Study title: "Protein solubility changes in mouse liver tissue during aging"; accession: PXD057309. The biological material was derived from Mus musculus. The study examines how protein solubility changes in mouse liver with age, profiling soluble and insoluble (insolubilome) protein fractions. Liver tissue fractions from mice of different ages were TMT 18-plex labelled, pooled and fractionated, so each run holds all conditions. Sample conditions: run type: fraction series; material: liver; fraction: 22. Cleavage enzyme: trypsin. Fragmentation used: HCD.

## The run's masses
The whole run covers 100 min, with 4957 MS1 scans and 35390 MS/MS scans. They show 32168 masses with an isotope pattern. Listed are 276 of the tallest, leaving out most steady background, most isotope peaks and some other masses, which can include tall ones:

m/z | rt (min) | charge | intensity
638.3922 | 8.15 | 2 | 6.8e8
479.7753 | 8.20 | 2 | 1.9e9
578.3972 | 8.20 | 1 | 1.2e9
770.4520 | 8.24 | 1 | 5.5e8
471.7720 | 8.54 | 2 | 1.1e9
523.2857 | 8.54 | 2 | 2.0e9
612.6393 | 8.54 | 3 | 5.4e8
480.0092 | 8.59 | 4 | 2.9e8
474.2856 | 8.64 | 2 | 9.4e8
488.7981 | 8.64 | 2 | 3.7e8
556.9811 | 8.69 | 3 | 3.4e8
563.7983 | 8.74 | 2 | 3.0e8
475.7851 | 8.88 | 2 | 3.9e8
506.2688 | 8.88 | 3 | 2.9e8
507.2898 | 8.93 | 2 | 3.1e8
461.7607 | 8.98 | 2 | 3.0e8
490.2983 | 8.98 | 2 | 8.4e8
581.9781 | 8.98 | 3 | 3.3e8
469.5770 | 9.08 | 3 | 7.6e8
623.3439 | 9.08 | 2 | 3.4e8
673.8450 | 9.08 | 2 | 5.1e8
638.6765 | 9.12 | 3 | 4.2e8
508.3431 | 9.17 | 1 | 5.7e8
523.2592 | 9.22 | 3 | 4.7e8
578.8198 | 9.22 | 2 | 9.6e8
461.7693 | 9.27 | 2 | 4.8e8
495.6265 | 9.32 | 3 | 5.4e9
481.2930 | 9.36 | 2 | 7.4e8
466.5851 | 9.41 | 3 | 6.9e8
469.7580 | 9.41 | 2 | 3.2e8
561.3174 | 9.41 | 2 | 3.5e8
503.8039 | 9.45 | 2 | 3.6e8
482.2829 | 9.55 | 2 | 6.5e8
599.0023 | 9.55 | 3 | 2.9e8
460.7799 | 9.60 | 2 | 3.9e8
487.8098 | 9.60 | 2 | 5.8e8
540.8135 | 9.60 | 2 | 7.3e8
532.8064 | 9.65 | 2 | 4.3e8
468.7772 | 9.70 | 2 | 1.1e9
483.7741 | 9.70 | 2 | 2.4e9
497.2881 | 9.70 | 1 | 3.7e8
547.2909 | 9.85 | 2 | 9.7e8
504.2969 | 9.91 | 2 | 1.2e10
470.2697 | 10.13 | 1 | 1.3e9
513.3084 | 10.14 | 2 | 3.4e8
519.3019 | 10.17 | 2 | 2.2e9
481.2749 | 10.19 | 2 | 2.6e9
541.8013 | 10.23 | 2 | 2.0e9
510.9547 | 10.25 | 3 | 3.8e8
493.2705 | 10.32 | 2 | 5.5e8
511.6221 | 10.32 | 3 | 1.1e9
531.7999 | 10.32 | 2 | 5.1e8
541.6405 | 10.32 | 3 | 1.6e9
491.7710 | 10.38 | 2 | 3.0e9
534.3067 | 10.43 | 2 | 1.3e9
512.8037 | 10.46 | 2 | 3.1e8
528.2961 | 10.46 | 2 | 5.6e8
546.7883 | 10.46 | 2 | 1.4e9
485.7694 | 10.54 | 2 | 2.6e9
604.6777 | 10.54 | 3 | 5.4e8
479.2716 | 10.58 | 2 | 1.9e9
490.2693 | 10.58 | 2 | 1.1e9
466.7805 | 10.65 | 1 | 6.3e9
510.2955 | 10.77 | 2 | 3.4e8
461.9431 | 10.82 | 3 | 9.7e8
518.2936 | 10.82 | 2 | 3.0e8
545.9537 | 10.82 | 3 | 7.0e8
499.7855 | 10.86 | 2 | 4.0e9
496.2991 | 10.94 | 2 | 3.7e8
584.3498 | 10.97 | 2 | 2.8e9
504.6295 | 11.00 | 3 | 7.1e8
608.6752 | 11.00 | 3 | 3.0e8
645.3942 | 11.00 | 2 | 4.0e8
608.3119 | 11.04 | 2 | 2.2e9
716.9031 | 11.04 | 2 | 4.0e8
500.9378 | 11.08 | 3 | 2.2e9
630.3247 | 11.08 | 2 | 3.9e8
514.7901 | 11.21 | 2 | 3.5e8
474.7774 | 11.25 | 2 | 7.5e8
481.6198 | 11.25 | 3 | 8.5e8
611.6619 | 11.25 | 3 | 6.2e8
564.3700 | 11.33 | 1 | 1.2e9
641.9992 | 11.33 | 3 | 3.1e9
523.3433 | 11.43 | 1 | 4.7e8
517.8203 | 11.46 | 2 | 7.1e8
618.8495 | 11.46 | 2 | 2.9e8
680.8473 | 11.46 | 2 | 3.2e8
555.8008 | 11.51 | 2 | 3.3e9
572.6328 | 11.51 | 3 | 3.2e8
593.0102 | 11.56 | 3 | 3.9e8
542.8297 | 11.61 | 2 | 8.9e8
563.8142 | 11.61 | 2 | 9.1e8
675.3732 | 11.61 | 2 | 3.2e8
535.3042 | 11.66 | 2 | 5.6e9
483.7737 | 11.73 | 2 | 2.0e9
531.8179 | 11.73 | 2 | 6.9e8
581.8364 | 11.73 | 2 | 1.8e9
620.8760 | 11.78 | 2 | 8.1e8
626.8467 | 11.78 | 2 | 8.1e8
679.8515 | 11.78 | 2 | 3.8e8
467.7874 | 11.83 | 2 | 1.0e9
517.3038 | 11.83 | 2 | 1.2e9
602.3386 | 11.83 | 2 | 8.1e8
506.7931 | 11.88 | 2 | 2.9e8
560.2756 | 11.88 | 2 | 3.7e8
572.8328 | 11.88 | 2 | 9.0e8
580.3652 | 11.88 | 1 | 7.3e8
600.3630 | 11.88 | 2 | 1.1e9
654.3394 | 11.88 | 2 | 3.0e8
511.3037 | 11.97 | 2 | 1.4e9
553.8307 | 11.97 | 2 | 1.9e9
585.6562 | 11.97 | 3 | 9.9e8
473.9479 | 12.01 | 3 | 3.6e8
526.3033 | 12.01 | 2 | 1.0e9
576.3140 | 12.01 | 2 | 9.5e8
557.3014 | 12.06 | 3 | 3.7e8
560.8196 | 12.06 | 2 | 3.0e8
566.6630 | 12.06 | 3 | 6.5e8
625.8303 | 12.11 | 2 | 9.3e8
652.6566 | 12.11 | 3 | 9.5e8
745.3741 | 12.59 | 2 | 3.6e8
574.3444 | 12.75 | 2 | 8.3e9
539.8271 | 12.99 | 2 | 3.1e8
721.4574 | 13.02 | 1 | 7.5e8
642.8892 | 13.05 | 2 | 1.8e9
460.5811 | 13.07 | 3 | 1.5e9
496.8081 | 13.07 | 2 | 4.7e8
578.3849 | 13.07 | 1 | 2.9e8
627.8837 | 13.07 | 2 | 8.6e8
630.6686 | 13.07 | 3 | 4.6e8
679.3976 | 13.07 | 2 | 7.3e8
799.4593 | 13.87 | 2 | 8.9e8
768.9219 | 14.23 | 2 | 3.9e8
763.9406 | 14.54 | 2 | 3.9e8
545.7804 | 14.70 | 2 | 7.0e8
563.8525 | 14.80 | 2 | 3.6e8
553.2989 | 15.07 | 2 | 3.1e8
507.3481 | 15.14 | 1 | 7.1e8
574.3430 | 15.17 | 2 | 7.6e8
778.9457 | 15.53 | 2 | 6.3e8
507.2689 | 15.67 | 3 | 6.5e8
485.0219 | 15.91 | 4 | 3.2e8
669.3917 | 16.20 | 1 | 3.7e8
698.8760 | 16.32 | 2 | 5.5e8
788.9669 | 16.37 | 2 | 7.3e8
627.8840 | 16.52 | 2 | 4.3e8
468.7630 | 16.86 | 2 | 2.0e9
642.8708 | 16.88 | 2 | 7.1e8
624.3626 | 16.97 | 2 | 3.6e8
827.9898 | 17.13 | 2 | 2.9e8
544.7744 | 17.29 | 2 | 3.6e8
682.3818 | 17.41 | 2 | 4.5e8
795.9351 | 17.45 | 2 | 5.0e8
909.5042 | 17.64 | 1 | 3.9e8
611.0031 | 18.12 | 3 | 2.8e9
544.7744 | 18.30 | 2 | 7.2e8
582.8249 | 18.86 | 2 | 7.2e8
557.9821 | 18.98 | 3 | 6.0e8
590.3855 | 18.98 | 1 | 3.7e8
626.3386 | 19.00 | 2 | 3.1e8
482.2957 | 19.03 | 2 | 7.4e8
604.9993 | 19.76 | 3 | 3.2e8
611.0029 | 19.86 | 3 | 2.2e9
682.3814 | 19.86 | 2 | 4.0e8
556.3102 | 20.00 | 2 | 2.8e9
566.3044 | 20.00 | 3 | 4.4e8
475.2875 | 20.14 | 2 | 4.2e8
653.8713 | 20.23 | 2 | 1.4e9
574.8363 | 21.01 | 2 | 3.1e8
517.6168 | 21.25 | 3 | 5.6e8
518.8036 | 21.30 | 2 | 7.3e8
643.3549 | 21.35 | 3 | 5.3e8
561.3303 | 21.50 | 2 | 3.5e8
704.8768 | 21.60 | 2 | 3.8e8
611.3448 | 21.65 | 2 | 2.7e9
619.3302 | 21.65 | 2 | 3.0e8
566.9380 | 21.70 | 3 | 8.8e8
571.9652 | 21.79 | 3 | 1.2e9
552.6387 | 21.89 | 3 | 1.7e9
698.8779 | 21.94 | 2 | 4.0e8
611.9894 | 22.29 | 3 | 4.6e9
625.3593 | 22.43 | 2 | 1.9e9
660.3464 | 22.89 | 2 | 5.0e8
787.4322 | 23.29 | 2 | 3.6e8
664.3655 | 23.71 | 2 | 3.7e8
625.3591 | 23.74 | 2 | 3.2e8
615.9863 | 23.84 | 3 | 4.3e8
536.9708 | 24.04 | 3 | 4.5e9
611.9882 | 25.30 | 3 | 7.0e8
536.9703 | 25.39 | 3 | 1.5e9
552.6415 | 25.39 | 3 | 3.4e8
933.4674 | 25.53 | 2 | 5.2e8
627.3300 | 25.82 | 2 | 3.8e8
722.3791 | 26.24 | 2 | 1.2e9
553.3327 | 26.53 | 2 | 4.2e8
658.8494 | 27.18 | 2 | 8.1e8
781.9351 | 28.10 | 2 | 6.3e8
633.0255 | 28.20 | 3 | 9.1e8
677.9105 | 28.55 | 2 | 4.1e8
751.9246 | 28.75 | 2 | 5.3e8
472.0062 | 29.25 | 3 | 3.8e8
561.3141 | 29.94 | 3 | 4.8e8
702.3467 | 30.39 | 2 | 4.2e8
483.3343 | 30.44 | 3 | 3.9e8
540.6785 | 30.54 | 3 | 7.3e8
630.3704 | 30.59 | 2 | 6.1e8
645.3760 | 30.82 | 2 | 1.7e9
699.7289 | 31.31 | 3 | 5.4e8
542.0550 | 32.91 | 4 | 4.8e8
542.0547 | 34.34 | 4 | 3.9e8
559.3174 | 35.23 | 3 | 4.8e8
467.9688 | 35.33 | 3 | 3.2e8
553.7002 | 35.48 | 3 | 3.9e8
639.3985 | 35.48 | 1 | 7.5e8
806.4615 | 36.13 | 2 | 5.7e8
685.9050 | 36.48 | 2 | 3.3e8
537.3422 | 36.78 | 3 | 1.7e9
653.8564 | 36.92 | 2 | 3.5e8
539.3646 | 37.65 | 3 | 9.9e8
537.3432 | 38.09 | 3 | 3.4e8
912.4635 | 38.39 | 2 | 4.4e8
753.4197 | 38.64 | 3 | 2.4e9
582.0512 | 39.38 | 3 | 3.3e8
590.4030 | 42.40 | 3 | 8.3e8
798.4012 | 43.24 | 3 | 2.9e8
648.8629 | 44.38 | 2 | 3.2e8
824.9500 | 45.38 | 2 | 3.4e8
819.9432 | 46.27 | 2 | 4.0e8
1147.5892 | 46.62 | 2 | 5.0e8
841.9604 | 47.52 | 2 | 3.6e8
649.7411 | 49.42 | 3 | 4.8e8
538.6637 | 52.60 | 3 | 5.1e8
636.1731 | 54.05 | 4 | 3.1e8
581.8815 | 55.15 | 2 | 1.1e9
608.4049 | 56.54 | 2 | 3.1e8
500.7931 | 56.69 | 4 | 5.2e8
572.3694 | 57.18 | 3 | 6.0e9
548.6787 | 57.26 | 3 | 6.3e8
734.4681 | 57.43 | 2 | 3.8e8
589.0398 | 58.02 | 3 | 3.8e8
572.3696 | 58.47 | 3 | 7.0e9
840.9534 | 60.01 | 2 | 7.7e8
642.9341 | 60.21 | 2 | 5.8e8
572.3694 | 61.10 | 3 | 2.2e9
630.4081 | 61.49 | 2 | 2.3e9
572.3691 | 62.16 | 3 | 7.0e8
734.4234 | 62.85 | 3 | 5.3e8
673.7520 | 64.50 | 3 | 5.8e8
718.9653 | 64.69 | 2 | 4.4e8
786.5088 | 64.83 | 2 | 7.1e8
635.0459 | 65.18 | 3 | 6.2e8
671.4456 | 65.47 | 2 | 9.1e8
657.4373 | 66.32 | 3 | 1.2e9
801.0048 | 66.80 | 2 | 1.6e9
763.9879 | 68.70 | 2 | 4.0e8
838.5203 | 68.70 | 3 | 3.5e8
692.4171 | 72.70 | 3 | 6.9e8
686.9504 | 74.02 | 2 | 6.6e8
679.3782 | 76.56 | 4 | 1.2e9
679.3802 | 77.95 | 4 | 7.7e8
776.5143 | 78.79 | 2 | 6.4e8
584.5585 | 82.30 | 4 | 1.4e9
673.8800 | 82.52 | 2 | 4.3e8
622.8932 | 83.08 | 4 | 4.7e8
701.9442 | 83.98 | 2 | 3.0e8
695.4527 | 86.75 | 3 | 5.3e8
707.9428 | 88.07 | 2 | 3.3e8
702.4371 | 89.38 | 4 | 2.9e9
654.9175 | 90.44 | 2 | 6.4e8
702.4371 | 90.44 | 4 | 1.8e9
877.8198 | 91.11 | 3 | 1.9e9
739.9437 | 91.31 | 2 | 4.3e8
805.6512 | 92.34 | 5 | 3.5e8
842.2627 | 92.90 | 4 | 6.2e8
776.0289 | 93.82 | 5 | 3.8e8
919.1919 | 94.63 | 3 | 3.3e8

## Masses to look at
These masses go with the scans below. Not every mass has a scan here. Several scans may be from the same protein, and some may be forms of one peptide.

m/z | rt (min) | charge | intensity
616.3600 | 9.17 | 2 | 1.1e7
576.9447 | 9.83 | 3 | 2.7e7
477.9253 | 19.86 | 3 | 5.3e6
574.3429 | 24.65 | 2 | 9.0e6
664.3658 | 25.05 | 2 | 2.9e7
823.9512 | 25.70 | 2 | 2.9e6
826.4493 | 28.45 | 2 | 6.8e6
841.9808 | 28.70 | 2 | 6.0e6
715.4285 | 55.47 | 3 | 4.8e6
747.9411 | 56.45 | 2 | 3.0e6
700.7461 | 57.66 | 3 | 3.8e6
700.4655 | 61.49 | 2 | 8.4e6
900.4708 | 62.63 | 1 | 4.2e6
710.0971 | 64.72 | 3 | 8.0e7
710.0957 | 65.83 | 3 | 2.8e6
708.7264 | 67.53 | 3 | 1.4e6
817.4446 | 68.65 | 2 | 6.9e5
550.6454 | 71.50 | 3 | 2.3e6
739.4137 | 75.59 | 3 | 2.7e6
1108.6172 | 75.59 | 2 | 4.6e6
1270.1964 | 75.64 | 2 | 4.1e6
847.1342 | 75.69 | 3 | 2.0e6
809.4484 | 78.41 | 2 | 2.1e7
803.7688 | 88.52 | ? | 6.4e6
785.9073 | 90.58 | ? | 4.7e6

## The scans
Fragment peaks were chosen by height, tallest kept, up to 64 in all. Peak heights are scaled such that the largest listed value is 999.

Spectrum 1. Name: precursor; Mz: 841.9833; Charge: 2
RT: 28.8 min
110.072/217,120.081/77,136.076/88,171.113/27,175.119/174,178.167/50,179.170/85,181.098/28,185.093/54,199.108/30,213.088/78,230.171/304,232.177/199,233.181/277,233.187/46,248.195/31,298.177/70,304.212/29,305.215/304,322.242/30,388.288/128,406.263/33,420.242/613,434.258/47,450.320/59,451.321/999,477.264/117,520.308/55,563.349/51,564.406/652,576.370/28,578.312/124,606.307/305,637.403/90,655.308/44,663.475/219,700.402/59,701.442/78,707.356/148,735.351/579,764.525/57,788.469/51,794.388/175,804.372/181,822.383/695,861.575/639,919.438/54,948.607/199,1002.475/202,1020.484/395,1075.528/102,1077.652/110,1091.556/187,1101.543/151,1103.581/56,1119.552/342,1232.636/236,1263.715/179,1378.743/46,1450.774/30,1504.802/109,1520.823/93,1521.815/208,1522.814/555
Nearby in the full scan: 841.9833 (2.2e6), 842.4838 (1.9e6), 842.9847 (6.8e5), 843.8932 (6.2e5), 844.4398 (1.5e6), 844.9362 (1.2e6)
Fragment assignments: 171.113 = internal PT-CO, 181.098 = internal PT-H2O, 185.093 = internal SP, 199.108 = internal PT, 298.177 = internal PTV, 305.215 = cleaved tag, 420.242 = b1, 451.321 = y1, 477.264 = b2, 564.406 = y2, 578.312 = a3, 606.307 = b3, 663.475 = y3, 707.356 = a4, 735.351 = b4, 764.525 = y4, 794.388 = a5, 804.372 = b5-H2O, 822.383 = b5, 861.575 = y5, 919.438 = b6, 948.607 = y6, 1002.475 = b7-H2O, 1020.484 = b7, 1077.652 = y7, 1091.556 = a8, 1101.543 = b8-H2O, 1119.552 = b8, 1232.636 = b9, 1263.715 = y9
Match: (+304.21)-DGEESPTVLK(+304.21) (0.99)

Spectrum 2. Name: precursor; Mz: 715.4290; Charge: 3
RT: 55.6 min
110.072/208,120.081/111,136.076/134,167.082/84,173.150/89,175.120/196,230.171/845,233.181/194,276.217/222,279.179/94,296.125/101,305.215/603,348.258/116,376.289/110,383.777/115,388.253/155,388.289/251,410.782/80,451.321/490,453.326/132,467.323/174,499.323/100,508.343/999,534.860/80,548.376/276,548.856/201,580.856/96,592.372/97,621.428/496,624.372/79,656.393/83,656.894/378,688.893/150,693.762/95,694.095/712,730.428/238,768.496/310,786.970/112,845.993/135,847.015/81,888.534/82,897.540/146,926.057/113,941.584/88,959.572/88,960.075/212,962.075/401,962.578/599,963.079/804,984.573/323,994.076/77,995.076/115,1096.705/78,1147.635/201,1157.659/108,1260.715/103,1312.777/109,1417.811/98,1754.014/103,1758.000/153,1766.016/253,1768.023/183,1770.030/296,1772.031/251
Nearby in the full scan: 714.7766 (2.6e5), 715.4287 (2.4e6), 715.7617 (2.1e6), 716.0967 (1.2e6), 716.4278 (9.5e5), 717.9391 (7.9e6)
Fragment assignments: 120.081 = imm. F, 136.076 = imm. Y, 305.215 = cleaved tag, 451.321 = y1, 499.323 = b3++, 508.343 = y2, 580.856 = b4++, 621.428 = y3, 624.372 = b5++, 688.893 = b6++, 694.095 = prec-CH4SO+++, 768.496 = y4, 847.015 = y9++, 897.540 = y5, 984.573 = y6, 1096.705 = b4-CH4SO, 1147.635 = y7, 1260.715 = y8, 1312.777 = b6-CH4SO
Match: (+304.21)-M(+15.99)K(+304.21)LYSEFLGK(+304.21) (0.99)

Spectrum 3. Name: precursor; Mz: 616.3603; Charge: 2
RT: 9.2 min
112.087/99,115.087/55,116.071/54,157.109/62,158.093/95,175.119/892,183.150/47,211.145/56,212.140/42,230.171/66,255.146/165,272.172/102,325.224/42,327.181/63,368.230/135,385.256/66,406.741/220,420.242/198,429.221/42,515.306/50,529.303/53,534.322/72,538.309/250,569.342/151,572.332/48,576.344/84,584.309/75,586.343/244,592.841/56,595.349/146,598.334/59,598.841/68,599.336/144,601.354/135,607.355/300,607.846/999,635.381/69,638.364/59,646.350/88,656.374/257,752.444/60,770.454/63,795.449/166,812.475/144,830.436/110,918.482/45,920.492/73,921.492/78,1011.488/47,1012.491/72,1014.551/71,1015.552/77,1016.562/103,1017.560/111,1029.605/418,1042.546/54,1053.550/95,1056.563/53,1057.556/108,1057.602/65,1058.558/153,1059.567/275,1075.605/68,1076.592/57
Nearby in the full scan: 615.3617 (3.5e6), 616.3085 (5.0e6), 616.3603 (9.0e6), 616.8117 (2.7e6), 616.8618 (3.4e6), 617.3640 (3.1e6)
Fragment assignments: 112.087 = imm. R-NH3, 157.109 = y1-H2O, 158.093 = y1-NH3, 175.119 = y1, 183.150 = internal PL-CO, 211.145 = internal PL, 368.230 = y3-NH3, 385.256 = y3, 406.741 = y7++, 420.242 = b1, 529.303 = b7++, 569.342 = y5, 576.344 = b2, 607.355 = prec-H2O++, 607.846 = prec-NH3++, 635.381 = a3, 638.364 = y6-H2O, 646.350 = b3-NH3, 656.374 = y6, 795.449 = y7-NH3, 812.475 = y7, 830.436 = b5-NH3, 1029.605 = a7, 1057.602 = b7
Match: (+304.21)-DRSPSPLR (0.98)

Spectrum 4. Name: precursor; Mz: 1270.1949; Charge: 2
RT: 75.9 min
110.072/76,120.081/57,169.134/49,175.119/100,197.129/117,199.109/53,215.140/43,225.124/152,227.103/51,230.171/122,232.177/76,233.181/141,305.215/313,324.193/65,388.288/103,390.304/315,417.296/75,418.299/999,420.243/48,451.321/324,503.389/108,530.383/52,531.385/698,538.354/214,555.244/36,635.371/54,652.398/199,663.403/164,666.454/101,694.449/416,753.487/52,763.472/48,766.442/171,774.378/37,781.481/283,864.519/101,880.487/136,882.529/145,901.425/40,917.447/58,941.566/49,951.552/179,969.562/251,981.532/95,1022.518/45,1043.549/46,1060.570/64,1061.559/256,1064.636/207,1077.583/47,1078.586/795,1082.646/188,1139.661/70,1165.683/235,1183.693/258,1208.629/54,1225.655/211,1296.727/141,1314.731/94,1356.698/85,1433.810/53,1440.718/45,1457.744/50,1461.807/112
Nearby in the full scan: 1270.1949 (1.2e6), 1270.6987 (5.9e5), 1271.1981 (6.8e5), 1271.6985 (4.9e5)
Fragment assignments: 120.081 = imm. F, 197.129 = internal LT-H2O, 199.109 = internal PT, 215.140 = internal LT, 305.215 = cleaved tag, 390.304 = a1, 418.299 = b1, 451.321 = y1, 503.389 = a2, 531.385 = b2, 538.354 = y2, 635.371 = y3-NH3, 652.398 = y3, 666.454 = a3, 694.449 = b3, 753.487 = a4, 763.472 = b4-H2O, 766.442 = y4, 781.481 = b4, 864.519 = b5-H2O, 880.487 = y5, 882.529 = b5, 941.566 = a6, 951.552 = b6-H2O, 969.562 = b6, 981.532 = y6, 1060.570 = y7-H2O, 1064.636 = b7-H2O, 1078.586 = y7, 1082.646 = b7, 1165.683 = b8-H2O, 1183.693 = b8, 1208.629 = y8-NH3, 1225.655 = y8, 1296.727 = b9-H2O, 1314.731 = b9, 1356.698 = y9, 1433.810 = a10, 1440.718 = y10-NH3, 1457.744 = y10, 1461.807 = b10
Match: (+304.21)-LIYSTSLTMFPTNNNSK(+304.21) (0.99)

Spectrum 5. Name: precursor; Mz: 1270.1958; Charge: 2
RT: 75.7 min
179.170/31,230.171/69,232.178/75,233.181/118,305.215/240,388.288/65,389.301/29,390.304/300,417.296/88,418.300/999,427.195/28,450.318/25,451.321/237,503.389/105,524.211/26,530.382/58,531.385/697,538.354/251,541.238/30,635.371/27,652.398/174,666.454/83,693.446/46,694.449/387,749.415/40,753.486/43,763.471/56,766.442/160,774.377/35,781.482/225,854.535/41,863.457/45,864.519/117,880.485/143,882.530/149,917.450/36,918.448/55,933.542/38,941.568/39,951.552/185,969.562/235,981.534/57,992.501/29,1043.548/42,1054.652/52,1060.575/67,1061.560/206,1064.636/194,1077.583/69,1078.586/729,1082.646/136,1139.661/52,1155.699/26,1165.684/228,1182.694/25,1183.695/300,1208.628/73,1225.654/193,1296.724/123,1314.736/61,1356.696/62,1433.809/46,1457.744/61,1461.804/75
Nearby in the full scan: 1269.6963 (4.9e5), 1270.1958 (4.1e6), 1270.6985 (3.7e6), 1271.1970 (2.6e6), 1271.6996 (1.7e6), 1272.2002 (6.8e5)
Same precursor as scan 4 and at about the same time. The peaks in common include scan 4's y3, y4, y5, y6, y7, y8, y9 and y10.
Fragment assignments: 305.215 = cleaved tag, 390.304 = a1, 418.300 = b1, 427.195 = internal PTNN, 451.321 = y1, 503.389 = a2, 531.385 = b2, 538.354 = y2, 541.238 = internal PTNNN, 635.371 = y3-NH3, 652.398 = y3, 666.454 = a3, 694.449 = b3, 749.415 = y4-NH3, 753.486 = a4, 763.471 = b4-H2O, 766.442 = y4, 781.482 = b4, 854.535 = a5, 863.457 = y5-NH3, 864.519 = b5-H2O, 880.485 = y5, 882.530 = b5, 941.568 = a6, 951.552 = b6-H2O, 969.562 = b6, 981.534 = y6, 1054.652 = a7, 1060.575 = y7-H2O, 1064.636 = b7-H2O, 1078.586 = y7, 1082.646 = b7, 1155.699 = a8, 1165.684 = b8-H2O, 1183.695 = b8, 1208.628 = y8-NH3, 1225.654 = y8, 1296.724 = b9-H2O, 1314.736 = b9, 1356.696 = y9, 1433.809 = a10, 1457.744 = y10, 1461.804 = b10
Match: (+304.21)-LIYSTSLTMFPTNNNSK(+304.21) (0.99)

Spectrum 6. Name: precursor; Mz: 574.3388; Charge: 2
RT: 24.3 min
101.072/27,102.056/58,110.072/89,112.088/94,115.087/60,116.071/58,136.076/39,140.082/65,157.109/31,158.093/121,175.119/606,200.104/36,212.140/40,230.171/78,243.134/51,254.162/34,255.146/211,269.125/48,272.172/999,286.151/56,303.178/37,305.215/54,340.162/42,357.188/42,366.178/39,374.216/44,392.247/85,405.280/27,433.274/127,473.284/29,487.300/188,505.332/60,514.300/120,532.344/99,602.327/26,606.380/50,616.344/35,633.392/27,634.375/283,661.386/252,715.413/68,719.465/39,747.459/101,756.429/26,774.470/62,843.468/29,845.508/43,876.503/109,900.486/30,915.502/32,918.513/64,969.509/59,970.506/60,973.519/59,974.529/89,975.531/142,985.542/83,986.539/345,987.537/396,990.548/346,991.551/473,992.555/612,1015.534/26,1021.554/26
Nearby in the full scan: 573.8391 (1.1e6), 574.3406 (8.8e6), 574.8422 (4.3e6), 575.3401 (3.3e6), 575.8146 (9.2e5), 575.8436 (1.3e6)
Fragment assignments: 102.056 = imm. E, 112.088 = imm. R-NH3, 157.109 = y1-H2O, 158.093 = y1-NH3, 175.119 = y1, 254.162 = y2-H2O, 255.146 = y2-NH3, 272.172 = y2, 305.215 = cleaved tag, 392.247 = b1, 505.332 = b2, 514.300 = y4, 606.380 = a3, 634.375 = b3, 719.465 = a4, 747.459 = b4, 756.429 = y6, 876.503 = b5
Match: (+304.21)-SLEIEPR (0.45); alternatively (+304.21)-SLELEPR (0.45)
Looks chimeric with: (+304.21)-QVEIAQR/2 at m/z 574.34, with 303.178 = y2, 374.216 = y3, 487.300 = y4, 532.344 = b2, 616.344 = y5, 661.386 = b3, 715.413 = y6, 774.470 = b4, 845.508 = b5

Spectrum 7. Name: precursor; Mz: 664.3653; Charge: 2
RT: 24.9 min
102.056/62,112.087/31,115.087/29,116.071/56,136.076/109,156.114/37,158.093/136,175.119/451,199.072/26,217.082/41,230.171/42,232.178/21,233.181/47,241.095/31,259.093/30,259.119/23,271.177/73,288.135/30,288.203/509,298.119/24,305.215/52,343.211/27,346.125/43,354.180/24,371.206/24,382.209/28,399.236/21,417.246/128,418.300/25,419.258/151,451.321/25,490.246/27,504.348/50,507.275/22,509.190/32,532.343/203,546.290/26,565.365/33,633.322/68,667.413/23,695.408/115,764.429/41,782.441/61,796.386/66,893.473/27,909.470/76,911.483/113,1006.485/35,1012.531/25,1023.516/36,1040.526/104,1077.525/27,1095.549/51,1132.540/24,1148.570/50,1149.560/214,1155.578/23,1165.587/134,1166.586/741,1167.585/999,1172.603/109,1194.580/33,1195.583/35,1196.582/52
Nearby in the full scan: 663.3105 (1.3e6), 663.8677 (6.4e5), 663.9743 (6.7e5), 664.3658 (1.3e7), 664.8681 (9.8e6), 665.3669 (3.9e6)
Fragment assignments: 102.056 = imm. E, 112.087 = imm. R-NH3, 136.076 = imm. Y, 158.093 = y1-NH3, 175.119 = y1, 199.072 = internal SE-H2O, 217.082 = internal SE, 259.093 = internal EE, 271.177 = y2-NH3, 288.203 = y2, 305.215 = cleaved tag, 346.125 = internal SEE, 399.236 = y3-H2O, 417.246 = y3, 419.258 = b1, 504.348 = a2, 509.190 = internal YSEE, 532.343 = b2, 546.290 = y4, 633.322 = y5, 667.413 = a3, 695.408 = b3, 764.429 = b4-H2O, 782.441 = b4, 796.386 = y6, 893.473 = b5-H2O, 909.470 = y7, 911.483 = b5, 1012.531 = a6, 1040.526 = b6
Match: (+304.21)-NIYSEELR (0.99)

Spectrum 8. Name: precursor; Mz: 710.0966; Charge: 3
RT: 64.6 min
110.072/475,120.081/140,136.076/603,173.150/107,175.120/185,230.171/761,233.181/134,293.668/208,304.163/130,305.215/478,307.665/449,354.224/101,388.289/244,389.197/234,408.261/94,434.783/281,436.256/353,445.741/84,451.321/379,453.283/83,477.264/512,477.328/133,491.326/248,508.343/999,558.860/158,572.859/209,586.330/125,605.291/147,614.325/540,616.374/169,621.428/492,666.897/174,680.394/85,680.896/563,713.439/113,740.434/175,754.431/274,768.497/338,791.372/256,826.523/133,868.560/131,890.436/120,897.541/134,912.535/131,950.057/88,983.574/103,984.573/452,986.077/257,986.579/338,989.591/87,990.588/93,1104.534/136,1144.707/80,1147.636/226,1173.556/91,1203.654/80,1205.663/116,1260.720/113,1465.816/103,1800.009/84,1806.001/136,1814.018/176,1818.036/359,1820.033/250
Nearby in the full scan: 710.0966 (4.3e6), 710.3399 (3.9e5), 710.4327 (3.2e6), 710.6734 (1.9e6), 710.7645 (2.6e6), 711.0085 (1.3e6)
Compared with scan 2, the neutral mass is about 16.00 Da lighter. The peaks in common include scan 2's y1, y2, y3, y4, y5, y6, y7 and y8. Shifted by that mass, divided by the ion's charge: that scan's b3++ to 491.326, b4++ to 572.859, b5++ to 616.374, b6++ to 680.896.
Fragment assignments: 120.081 = imm. F, 136.076 = imm. Y, 305.215 = cleaved tag, 408.261 = a1, 434.783 = b2++, 436.256 = b1, 451.321 = y1, 491.326 = b3++, 508.343 = y2, 572.859 = b4++, 616.374 = b5++, 621.428 = y3, 680.896 = b6++, 754.431 = b7++, 768.497 = y4, 868.560 = b2, 897.541 = y5, 984.573 = y6, 1144.707 = b4, 1147.636 = y7, 1260.720 = y8
Match: (+304.21)-MK(+304.21)LYSEFLGK(+304.21) (0.99)

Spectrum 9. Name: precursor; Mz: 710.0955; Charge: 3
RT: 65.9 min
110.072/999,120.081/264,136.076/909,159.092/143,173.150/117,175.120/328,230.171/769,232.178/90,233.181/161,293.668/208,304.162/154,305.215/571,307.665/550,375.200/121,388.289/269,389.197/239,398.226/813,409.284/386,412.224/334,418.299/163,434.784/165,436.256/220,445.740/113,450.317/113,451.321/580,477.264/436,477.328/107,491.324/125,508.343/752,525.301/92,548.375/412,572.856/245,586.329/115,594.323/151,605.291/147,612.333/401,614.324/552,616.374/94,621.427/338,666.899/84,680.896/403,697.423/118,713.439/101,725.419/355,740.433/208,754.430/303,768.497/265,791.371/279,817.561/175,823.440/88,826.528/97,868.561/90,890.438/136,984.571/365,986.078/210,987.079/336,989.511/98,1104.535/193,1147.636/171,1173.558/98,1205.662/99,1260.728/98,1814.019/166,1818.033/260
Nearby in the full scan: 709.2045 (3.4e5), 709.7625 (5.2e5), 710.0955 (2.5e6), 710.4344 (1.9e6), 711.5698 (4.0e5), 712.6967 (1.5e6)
The same precursor as scan 8. Shared peaks include scan 8's b7++, y1, y2, y3, y4, y6, y7 and y8.
Fragment assignments: 120.081 = imm. F, 136.076 = imm. Y, 305.215 = cleaved tag, 434.784 = b2++, 436.256 = b1, 451.321 = y1, 491.324 = b3++, 508.343 = y2, 572.856 = b4++, 616.374 = b5++, 621.427 = y3, 680.896 = b6++, 754.430 = b7++, 768.497 = y4, 868.561 = b2, 984.571 = y6, 1147.636 = y7, 1260.728 = y8
Match: (+304.21)-MK(+304.21)LYSEFLGK(+304.21) (0.99)

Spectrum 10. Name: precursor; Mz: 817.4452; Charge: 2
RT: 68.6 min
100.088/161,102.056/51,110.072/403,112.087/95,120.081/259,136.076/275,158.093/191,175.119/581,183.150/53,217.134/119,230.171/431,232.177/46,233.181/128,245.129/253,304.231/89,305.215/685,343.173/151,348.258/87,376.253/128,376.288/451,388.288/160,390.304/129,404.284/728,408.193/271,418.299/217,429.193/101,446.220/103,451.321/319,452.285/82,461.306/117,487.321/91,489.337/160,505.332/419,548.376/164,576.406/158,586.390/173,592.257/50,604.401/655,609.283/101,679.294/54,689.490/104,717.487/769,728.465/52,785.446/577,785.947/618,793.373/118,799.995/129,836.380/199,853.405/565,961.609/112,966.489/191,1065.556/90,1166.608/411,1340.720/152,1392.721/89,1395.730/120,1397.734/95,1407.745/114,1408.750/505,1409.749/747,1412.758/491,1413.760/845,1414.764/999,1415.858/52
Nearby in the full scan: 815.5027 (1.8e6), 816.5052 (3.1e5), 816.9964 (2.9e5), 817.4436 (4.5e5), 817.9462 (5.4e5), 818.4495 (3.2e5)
Fragment assignments: 112.087 = imm. R-NH3, 120.081 = imm. F, 136.076 = imm. Y, 158.093 = y1-NH3, 175.119 = y1, 305.215 = cleaved tag, 376.288 = a1, 404.284 = b1, 408.193 = internal PFY, 446.220 = y4-CH4SO, 487.321 = b2-H2O, 505.332 = b2, 576.406 = a3, 586.390 = b3-H2O, 604.401 = b3, 609.283 = y5-CH4SO, 689.490 = a4, 717.487 = b4, 785.446 = prec-CH4SO++, 785.947 = prec-CH4SO++ isotope, 853.405 = y7-CH4SO, 961.609 = b6, 966.489 = y8-CH4SO, 1065.556 = y9-CH4SO, 1166.608 = y10-CH4SO
Match: (+304.21)-VTVIPFYM(+15.99)GMR (0.65); alternatively (+304.21)-VTVIPFYMGM(+15.99)R (0.35)

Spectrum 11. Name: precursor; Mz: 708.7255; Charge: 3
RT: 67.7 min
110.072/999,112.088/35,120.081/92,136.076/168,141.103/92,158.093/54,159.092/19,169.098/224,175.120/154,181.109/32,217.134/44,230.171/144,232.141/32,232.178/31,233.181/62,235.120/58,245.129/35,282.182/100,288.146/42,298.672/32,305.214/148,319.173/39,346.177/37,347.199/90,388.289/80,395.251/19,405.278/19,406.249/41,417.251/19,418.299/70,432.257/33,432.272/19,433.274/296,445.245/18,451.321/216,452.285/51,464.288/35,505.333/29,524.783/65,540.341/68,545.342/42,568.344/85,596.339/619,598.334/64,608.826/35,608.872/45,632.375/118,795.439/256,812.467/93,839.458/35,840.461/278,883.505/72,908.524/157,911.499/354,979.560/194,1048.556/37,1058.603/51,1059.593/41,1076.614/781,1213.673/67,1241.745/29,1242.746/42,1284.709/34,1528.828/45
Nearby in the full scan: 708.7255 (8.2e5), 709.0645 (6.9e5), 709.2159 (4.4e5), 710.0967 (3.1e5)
Fragment assignments: 110.072 = imm. H, 112.088 = imm. R-NH3, 120.081 = imm. F, 136.076 = imm. Y, 141.103 = internal PA-CO, 158.093 = y1-NH3, 169.098 = internal PA, 175.120 = y1, 217.134 = internal PF-CO, 232.141 = y2, 235.120 = internal HP, 245.129 = internal PF, 282.182 = internal PAI, 305.214 = cleaved tag, 319.173 = y3, 405.278 = a1, 432.257 = y4, 433.274 = b1, 445.245 = internal PAIY, 524.783 = b6++, 545.342 = y5, 568.344 = a2, 596.339 = b2, 598.334 = y11-H2O++, 608.826 = b8++, 632.375 = y6, 795.439 = y7, 812.467 = a4, 840.461 = b4, 883.505 = a5, 908.524 = y8, 911.499 = b5, 979.560 = y9, 1048.556 = b6, 1058.603 = y10-H2O, 1059.593 = y10-NH3, 1076.614 = y10, 1213.673 = y11, 1284.709 = y12, 1528.828 = y14
Match: (+304.21)-QYPFAHPAIYSLLSGR (0.99)

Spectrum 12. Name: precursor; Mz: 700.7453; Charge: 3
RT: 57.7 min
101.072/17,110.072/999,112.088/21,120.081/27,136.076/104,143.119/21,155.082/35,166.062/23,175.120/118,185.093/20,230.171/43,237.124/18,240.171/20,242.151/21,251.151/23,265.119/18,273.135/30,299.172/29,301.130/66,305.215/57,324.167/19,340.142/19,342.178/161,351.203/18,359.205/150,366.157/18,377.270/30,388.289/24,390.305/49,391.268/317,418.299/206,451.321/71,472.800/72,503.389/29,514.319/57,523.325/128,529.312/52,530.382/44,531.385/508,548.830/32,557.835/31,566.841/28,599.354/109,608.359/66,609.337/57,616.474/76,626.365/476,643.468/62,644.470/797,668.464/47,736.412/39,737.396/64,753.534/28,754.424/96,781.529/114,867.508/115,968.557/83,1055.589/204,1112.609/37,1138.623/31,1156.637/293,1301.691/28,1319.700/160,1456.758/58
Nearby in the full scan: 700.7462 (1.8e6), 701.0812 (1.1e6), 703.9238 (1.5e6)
Fragment assignments: 101.072 = imm. Q, 110.072 = imm. H, 112.088 = imm. R-NH3, 136.076 = imm. Y, 155.082 = internal PG, 175.120 = y1, 185.093 = internal PS, 237.124 = internal YT-CO, 242.151 = internal LQ, 251.151 = internal IH, 265.119 = internal YT, 273.135 = internal HY-CO, 301.130 = internal HY, 305.215 = cleaved tag, 342.178 = y3-NH3, 359.205 = y3, 390.305 = a1, 391.268 = b4++, 418.299 = b1, 472.800 = b5++, 503.389 = a2, 514.319 = b6-H2O++, 523.325 = b6++, 529.312 = y5, 531.385 = b2, 557.835 = b7-H2O++, 566.841 = b7++, 608.359 = y6-H2O, 609.337 = y6-NH3, 616.474 = a3, 626.365 = y6, 644.470 = b3, 736.412 = y7-H2O, 737.396 = y7-NH3, 753.534 = a4, 754.424 = y7, 781.529 = b4, 867.508 = y8, 968.557 = y9, 1055.589 = y10, 1138.623 = y11-H2O, 1156.637 = y11, 1301.691 = y12-H2O, 1319.700 = y12, 1456.758 = y13
Match: (+304.21)-LLIHYTSTLQPGIPSR (0.99)

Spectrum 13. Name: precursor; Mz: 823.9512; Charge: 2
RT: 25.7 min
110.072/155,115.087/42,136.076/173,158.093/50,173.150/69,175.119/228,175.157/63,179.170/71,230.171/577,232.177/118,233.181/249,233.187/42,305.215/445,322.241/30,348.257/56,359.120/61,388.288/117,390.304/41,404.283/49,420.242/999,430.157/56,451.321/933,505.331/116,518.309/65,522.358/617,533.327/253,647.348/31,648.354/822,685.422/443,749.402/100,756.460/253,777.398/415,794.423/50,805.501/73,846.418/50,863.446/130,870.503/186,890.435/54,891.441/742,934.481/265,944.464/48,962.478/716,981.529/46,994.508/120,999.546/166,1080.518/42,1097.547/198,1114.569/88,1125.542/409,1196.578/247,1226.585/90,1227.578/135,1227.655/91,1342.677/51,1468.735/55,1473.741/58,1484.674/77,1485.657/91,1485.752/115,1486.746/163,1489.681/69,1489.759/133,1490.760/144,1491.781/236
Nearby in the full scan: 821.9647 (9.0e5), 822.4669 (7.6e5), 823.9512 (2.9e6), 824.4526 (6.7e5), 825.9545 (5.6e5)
Fragment assignments: 136.076 = imm. Y, 305.215 = cleaved tag, 359.120 = internal DEN, 420.242 = b1, 430.157 = internal DENA, 451.321 = y1, 505.331 = a2, 522.358 = y2, 533.327 = b2, 648.354 = b3, 685.422 = y3, 749.402 = a4, 756.460 = y4, 777.398 = b4, 863.446 = a5, 870.503 = y5, 891.441 = b5, 934.481 = a6, 944.464 = b6-H2O, 962.478 = b6, 981.529 = y6-H2O, 999.546 = y6, 1097.547 = y7-NH3, 1114.569 = y7, 1125.542 = b7, 1196.578 = b8, 1227.655 = y8
Match: (+304.21)-DIDENAYAK(+304.21) (0.99)

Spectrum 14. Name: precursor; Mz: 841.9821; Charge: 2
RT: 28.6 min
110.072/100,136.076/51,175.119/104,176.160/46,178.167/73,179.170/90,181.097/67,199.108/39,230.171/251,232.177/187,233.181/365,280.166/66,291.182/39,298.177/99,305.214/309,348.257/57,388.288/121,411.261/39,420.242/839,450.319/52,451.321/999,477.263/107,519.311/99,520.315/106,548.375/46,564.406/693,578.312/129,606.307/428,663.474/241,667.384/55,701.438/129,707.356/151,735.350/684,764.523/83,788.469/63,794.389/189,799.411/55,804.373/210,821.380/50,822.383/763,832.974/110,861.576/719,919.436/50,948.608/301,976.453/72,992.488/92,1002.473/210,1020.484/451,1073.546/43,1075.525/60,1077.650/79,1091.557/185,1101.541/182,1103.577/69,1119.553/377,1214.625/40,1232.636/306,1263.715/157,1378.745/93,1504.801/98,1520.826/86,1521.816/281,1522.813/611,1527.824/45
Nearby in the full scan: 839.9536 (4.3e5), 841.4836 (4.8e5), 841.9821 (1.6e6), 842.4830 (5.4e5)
The same precursor as scan 1 and at about the same time. Shared peaks include scan 1's y1, y2, y3, y4, y5, y6, y7 and y9.
Fragment assignments: 181.097 = internal PT-H2O, 199.108 = internal PT, 280.166 = internal PTV-H2O, 298.177 = internal PTV, 305.214 = cleaved tag, 411.261 = internal PTVL, 420.242 = b1, 451.321 = y1, 477.263 = b2, 564.406 = y2, 578.312 = a3, 606.307 = b3, 663.474 = y3, 707.356 = a4, 735.350 = b4, 764.523 = y4, 794.389 = a5, 804.373 = b5-H2O, 822.383 = b5, 832.974 = prec-H2O++, 861.576 = y5, 919.436 = b6, 948.608 = y6, 992.488 = a7, 1002.473 = b7-H2O, 1020.484 = b7, 1077.650 = y7, 1091.557 = a8, 1101.541 = b8-H2O, 1119.553 = b8, 1214.625 = b9-H2O, 1232.636 = b9, 1263.715 = y9
Match: (+304.21)-DGEESPTVLK(+304.21) (0.99)

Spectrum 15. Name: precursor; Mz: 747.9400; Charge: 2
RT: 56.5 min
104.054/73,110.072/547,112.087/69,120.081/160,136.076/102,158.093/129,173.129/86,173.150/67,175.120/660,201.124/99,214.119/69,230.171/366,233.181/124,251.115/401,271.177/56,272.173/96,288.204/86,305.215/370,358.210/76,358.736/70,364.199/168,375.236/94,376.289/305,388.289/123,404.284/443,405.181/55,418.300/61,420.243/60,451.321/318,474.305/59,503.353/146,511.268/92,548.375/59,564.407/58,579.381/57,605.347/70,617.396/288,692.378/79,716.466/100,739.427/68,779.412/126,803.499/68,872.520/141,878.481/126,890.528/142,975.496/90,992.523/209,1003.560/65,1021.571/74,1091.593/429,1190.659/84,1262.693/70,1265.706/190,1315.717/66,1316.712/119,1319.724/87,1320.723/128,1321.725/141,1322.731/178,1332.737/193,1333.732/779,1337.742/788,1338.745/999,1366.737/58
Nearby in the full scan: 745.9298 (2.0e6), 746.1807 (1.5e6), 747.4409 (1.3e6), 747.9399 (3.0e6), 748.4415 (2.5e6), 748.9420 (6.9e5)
Fragment assignments: 104.054 = imm. M, 112.087 = imm. R-NH3, 158.093 = y1-NH3, 175.120 = y1, 271.177 = y2-NH3, 288.204 = y2, 305.215 = cleaved tag, 358.210 = y3-NH3, 375.236 = y3, 376.289 = a1, 404.284 = b1, 405.181 = internal VSSM, 474.305 = y4, 503.353 = b2, 605.347 = y5, 617.396 = b3, 692.378 = y6, 716.466 = b4, 739.427 = prec-NH3++, 779.412 = y7, 803.499 = b5, 872.520 = b6-H2O, 878.481 = y8, 890.528 = b6, 975.496 = y9-NH3, 992.523 = y9, 1003.560 = b7-H2O, 1021.571 = b7, 1091.593 = y10
Match: (+304.21)-VVNVSSMVSLR (0.99)

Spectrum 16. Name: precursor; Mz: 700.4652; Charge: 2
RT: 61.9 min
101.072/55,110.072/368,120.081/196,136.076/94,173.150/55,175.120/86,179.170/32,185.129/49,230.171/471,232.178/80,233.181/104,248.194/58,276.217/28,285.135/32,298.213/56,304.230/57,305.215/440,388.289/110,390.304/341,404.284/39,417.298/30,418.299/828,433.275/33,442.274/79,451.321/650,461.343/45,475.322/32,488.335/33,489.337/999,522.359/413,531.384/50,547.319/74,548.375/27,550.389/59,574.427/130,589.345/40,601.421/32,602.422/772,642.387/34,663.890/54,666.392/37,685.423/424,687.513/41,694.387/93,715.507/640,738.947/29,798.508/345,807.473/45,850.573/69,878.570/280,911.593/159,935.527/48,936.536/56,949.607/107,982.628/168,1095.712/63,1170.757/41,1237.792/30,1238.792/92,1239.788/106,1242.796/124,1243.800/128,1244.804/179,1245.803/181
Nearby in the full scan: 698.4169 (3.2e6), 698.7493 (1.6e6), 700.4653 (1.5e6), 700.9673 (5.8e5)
Fragment assignments: 136.076 = imm. Y, 185.129 = internal AI, 298.213 = internal AIL, 305.215 = cleaved tag, 390.304 = a1, 418.299 = b1, 451.321 = y1, 461.343 = a2, 489.337 = b2, 522.359 = y2, 574.427 = a3, 602.422 = b3, 685.423 = y3, 687.513 = a4, 715.507 = b4, 798.508 = y4, 850.573 = a5, 878.570 = b5, 911.593 = y5, 949.607 = b6, 982.628 = y6
Match: (+304.21)-LAILYAK(+304.21) (0.99)

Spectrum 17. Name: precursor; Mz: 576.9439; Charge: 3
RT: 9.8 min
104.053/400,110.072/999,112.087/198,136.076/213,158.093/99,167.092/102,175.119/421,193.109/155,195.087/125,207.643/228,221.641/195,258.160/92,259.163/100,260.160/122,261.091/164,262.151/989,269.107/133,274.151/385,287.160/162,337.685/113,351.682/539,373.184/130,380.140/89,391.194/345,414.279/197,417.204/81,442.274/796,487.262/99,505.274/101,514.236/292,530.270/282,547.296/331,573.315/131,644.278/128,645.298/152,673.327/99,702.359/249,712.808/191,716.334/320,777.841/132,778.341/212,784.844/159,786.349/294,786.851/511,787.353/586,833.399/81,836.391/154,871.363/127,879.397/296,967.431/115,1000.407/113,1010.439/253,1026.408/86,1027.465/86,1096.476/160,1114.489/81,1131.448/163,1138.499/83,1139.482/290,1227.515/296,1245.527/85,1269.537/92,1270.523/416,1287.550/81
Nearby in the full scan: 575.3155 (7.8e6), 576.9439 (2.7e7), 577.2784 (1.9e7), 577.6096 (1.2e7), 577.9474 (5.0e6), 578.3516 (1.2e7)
Fragment assignments: 104.053 = imm. M, 110.072 = imm. H, 112.087 = imm. R-NH3, 136.076 = imm. Y, 158.093 = y1-NH3, 175.119 = y1, 221.641 = b1++, 261.091 = internal ME, 262.151 = y2, 274.151 = y4++, 287.160 = b2++, 351.682 = b3++, 373.184 = y3-H2O, 391.194 = y3, 414.279 = a1, 417.204 = b4++, 442.274 = b1, 514.236 = y8++, 530.270 = y4-NH3, 547.296 = y4, 573.315 = b2, 644.278 = y10++, 645.298 = y5-NH3, 702.359 = b3, 716.334 = y6-NH3, 833.399 = b4, 879.397 = y7-NH3, 1010.439 = y8-NH3, 1027.465 = y8, 1138.499 = y9-H2O, 1139.482 = y9-NH3, 1269.537 = y10-H2O, 1270.523 = y10-NH3, 1287.550 = y10
Match: (+304.21)-HMEMYADRESR (0.99)

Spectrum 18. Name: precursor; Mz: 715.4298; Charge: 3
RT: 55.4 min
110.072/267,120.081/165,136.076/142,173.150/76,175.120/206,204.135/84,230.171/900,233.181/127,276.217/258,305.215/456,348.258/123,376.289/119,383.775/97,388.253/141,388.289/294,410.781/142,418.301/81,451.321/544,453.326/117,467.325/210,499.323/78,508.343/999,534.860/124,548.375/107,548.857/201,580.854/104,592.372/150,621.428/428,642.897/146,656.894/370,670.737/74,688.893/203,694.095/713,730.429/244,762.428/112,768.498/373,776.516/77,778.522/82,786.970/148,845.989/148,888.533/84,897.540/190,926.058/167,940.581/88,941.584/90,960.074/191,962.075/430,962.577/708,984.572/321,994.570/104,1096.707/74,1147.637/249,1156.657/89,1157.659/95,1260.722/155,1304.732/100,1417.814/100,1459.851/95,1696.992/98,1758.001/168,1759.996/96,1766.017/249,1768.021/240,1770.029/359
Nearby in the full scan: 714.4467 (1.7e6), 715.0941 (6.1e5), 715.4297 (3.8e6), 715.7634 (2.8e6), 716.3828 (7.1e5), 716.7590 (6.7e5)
The same precursor as scan 2 and at about the same time. The peaks in common include scan 2's y1, y2, y3, y4, y5, y6, y7 and y8.
Fragment assignments: 120.081 = imm. F, 136.076 = imm. Y, 305.215 = cleaved tag, 451.321 = y1, 499.323 = b3++, 508.343 = y2, 580.854 = b4++, 621.428 = y3, 688.893 = b6++, 694.095 = prec-CH4SO+++, 762.428 = b7++, 768.498 = y4, 897.540 = y5, 984.572 = y6, 1096.707 = b4-CH4SO, 1147.637 = y7, 1260.722 = y8, 1459.851 = b7-CH4SO
Match: (+304.21)-M(+15.99)K(+304.21)LYSEFLGK(+304.21) (0.99)

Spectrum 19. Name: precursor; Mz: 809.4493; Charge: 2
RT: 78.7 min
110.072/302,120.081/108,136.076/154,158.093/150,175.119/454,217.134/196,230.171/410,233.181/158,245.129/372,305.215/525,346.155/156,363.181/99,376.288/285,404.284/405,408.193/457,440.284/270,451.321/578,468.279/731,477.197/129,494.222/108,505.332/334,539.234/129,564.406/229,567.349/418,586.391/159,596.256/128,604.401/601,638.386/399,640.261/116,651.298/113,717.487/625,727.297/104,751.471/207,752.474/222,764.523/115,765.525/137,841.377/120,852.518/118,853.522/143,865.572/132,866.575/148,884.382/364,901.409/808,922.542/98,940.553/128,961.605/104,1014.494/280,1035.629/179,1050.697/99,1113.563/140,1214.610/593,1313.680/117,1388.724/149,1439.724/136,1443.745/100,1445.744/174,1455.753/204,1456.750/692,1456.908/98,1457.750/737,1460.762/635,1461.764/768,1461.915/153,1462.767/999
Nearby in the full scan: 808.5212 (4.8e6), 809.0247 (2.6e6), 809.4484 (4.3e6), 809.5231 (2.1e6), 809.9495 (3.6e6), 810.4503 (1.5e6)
Fragment assignments: 120.081 = imm. F, 136.076 = imm. Y, 158.093 = y1-NH3, 175.119 = y1, 305.215 = cleaved tag, 346.155 = y3-NH3, 363.181 = y3, 376.288 = a1, 404.284 = b1, 408.193 = internal PFY, 477.197 = y4-NH3, 494.222 = y4, 505.332 = b2, 539.234 = internal PFYM, 586.391 = b3-H2O, 596.256 = internal PFYMG, 604.401 = b3, 640.261 = y5-NH3, 717.487 = b4, 727.297 = internal PFYMGM, 884.382 = y7-NH3, 901.409 = y7, 961.605 = b6, 1014.494 = y8, 1113.563 = y9, 1214.610 = y10
Match: (+304.21)-VTVIPFYMGMR (0.99)
Looks chimeric with: (+304.21)-YVALTSLLK(+304.21)/2 at m/z 808.52, with 451.321 = y1, 564.406 = y2, 567.349 = b2, 638.386 = b3, 751.471 = b4, 764.523 = y4, 852.518 = b5, 865.572 = y5

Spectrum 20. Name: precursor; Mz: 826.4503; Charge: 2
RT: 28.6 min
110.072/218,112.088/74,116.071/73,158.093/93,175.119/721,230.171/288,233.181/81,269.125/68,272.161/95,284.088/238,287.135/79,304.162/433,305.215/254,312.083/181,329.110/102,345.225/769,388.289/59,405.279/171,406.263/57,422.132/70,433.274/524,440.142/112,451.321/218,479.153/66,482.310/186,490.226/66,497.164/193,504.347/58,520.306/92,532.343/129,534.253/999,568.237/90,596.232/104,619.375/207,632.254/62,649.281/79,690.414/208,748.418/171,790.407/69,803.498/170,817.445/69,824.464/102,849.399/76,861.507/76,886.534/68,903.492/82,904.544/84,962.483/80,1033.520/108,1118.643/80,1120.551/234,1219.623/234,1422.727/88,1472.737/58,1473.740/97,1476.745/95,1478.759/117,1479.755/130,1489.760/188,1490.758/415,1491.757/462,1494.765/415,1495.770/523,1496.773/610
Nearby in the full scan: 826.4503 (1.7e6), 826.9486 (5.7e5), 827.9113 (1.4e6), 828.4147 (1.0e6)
Fragment assignments: 112.088 = imm. R-NH3, 158.093 = y1-NH3, 175.119 = y1, 272.161 = internal SAL, 287.135 = y2-NH3, 304.162 = y2, 305.215 = cleaved tag, 405.279 = a1, 433.274 = b1, 504.347 = a2, 532.343 = b2, 534.253 = y4, 619.375 = b3, 632.254 = y5-NH3, 649.281 = y5, 690.414 = b4, 803.498 = b5, 817.445 = prec-H2O++, 849.399 = y7, 886.534 = b6-H2O, 904.544 = b6, 962.483 = y8, 1033.520 = y9, 1118.643 = b8, 1120.551 = y10, 1219.623 = y11
Match: (+304.21)-QVSALTVDTEER (0.99)

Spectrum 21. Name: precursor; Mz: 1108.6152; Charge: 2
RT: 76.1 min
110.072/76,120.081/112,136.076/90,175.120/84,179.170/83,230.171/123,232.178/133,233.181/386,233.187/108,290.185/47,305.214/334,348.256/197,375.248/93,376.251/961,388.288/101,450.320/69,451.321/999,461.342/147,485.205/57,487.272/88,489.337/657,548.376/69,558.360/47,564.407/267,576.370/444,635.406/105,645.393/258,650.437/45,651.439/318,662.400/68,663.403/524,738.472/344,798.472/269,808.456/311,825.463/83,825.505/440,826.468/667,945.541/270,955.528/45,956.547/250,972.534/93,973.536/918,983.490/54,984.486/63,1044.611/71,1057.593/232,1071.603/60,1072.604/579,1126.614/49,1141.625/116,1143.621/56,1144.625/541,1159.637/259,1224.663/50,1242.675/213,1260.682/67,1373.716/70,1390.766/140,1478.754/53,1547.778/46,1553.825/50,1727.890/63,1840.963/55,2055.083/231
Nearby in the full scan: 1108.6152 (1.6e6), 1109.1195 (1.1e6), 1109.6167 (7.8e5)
Fragment assignments: 120.081 = imm. F, 136.076 = imm. Y, 305.214 = cleaved tag, 348.256 = a1, 376.251 = b1, 451.321 = y1, 461.342 = a2, 485.205 = internal SSYF, 489.337 = b2, 548.376 = a3, 558.360 = b3-H2O, 564.407 = y2, 576.370 = b3, 635.406 = a4, 645.393 = b4-H2O, 651.439 = y3, 663.403 = b4, 738.472 = y4, 798.472 = a5, 808.456 = b5-H2O, 825.505 = y5, 826.468 = b5, 945.541 = a6, 955.528 = b6-H2O, 956.547 = y6, 973.536 = b6, 1044.611 = a7, 1057.593 = y7, 1072.604 = b7, 1126.614 = y8-H2O, 1141.625 = b8-H2O, 1144.625 = y8, 1159.637 = b8, 1242.675 = b9-H2O, 1260.682 = b9, 1373.716 = b10-H2O, 1390.766 = y10, 1478.754 = b11, 1547.778 = b12-H2O, 1553.825 = y11, 1727.890 = y13, 1840.963 = y14
Match: (+304.21)-AISSYFVSTMSSSIK(+304.21) (0.99)

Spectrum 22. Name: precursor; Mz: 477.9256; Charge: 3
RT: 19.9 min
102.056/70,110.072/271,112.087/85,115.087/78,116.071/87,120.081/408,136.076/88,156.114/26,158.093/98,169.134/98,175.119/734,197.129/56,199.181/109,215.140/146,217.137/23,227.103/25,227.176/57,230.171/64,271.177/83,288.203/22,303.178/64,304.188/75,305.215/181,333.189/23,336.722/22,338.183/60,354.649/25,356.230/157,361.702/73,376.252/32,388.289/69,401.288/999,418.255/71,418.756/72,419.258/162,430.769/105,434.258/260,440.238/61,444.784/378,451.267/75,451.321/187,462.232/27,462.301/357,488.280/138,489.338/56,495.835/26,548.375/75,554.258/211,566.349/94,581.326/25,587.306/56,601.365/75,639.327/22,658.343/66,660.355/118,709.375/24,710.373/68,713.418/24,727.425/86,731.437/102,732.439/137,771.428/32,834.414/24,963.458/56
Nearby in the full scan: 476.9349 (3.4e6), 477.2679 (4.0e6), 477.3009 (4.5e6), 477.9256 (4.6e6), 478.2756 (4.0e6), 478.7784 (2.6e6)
Fragment assignments: 102.056 = imm. E, 112.087 = imm. R-NH3, 120.081 = imm. F, 136.076 = imm. Y, 158.093 = y1-NH3, 175.119 = y1, 304.188 = y4++, 305.215 = cleaved tag, 338.183 = y2, 361.702 = y5++, 451.267 = y3, 581.326 = b2, 710.373 = b3, 834.414 = y6-NH3, 963.458 = y7-NH3
Match: (+304.21)-FEEDRIYR (0.99)

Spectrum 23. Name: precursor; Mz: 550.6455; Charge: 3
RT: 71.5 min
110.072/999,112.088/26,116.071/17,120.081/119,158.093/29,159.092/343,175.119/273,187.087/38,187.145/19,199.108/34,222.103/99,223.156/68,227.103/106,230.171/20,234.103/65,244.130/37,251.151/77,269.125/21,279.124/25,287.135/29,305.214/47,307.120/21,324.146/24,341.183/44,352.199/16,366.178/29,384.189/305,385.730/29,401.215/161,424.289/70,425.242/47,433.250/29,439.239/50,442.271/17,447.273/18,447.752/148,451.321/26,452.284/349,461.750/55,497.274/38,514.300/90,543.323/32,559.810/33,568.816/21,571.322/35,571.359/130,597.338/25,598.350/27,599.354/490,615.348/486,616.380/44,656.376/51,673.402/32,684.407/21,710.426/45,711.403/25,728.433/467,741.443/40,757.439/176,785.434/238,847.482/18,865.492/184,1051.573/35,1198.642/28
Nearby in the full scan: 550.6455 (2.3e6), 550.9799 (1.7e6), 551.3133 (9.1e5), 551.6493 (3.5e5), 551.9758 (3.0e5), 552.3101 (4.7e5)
Fragment assignments: 110.072 = imm. H, 112.088 = imm. R-NH3, 120.081 = imm. F, 158.093 = y1-NH3, 159.092 = imm. W, 175.119 = y1, 199.108 = internal PE-CO, 223.156 = internal HL-CO, 227.103 = internal PE, 251.151 = internal HL, 287.135 = y2-NH3, 305.214 = cleaved tag, 324.146 = internal WH, 352.199 = internal HLT, 384.189 = y3-NH3, 401.215 = y3, 424.289 = a1, 433.250 = y7++, 452.284 = b1, 461.750 = b4++, 497.274 = y4-NH3, 514.300 = y4, 559.810 = b6-H2O++, 568.816 = b6++, 571.359 = a2, 597.338 = y5-H2O, 599.354 = b2, 615.348 = y5, 710.426 = y6-H2O, 711.403 = y6-NH3, 728.433 = y6, 757.439 = a3, 785.434 = b3, 847.482 = y7-H2O, 865.492 = y7, 1051.573 = y8, 1198.642 = y9
Match: (+304.21)-FFWHLTLPER (0.99)

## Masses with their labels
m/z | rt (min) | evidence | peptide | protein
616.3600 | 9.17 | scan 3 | (+304.21)-DRSPSPLR | Carhsp1
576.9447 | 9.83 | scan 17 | (+304.21)-HMEMYADRESR | Acaca
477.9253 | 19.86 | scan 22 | (+304.21)-FEEDRIYR | Acaca
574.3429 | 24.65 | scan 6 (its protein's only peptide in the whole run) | (+304.21)-SLEIEPR (I or L uncertain) | Ddr1 (or a close relative) (rests on one peptide)
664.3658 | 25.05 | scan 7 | (+304.21)-NIYSEELR | Lmna
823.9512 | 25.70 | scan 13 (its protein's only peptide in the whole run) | (+304.21)-DIDENAYAK(+304.21) | Psmd2 (rests on one peptide)
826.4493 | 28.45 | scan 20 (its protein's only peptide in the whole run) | (+304.21)-QVSALTVDTEER | Eif4g3 (rests on one peptide)
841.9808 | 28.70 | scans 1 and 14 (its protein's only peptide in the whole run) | (+304.21)-DGEESPTVLK(+304.21) | Slc22a5 (rests on one peptide)
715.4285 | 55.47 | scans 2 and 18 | (+304.21)-M(+15.99)K(+304.21)LYSEFLGK(+304.21) | Gstm1 (or a close relative)
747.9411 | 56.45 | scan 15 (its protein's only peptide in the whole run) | (+304.21)-VVNVSSMVSLR | Cbr1 (rests on one peptide)
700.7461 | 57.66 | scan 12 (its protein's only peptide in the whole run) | (+304.21)-LLIHYTSTLQPGIPSR | Igkv19-93 (rests on one peptide)
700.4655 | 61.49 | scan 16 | (+304.21)-LAILYAK(+304.21) | St13
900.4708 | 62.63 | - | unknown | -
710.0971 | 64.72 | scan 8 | (+304.21)-MK(+304.21)LYSEFLGK(+304.21) | Gstm1 (or a close relative)
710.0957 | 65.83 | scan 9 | (+304.21)-MK(+304.21)LYSEFLGK(+304.21) | Gstm1 (or a close relative)
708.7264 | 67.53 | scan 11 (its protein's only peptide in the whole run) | (+304.21)-QYPFAHPAIYSLLSGR | Smcr8 (rests on one peptide)
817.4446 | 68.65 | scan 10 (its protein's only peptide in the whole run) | (+304.21)-VTVIPFYM(+15.99)GMR (site uncertain) | Poldip2 (rests on one peptide)
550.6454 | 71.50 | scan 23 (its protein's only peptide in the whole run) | (+304.21)-FFWHLTLPER | Casp6 (rests on one peptide)
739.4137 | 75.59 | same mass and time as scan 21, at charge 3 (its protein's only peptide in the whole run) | (+304.21)-AISSYFVSTMSSSIK(+304.21) | Macroh2a1 (rests on one peptide)
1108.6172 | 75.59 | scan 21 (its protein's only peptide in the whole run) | (+304.21)-AISSYFVSTMSSSIK(+304.21) | Macroh2a1 (rests on one peptide)
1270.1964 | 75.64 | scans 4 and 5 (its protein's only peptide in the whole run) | (+304.21)-LIYSTSLTMFPTNNNSK(+304.21) | mt-Nd2 (rests on one peptide)
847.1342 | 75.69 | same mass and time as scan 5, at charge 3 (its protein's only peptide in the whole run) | (+304.21)-LIYSTSLTMFPTNNNSK(+304.21) | mt-Nd2 (rests on one peptide)
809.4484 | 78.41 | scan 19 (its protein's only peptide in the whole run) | (+304.21)-VTVIPFYMGMR | Poldip2 (rests on one peptide)
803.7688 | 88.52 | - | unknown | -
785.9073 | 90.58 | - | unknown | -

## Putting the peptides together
- Scans 17 and 22: 2 peptides of Acetyl-CoA carboxylase 1 (Acaca, Q5SWU9). These scans cover residues 1363-1370 and 2103-2113 of its 2345 residues.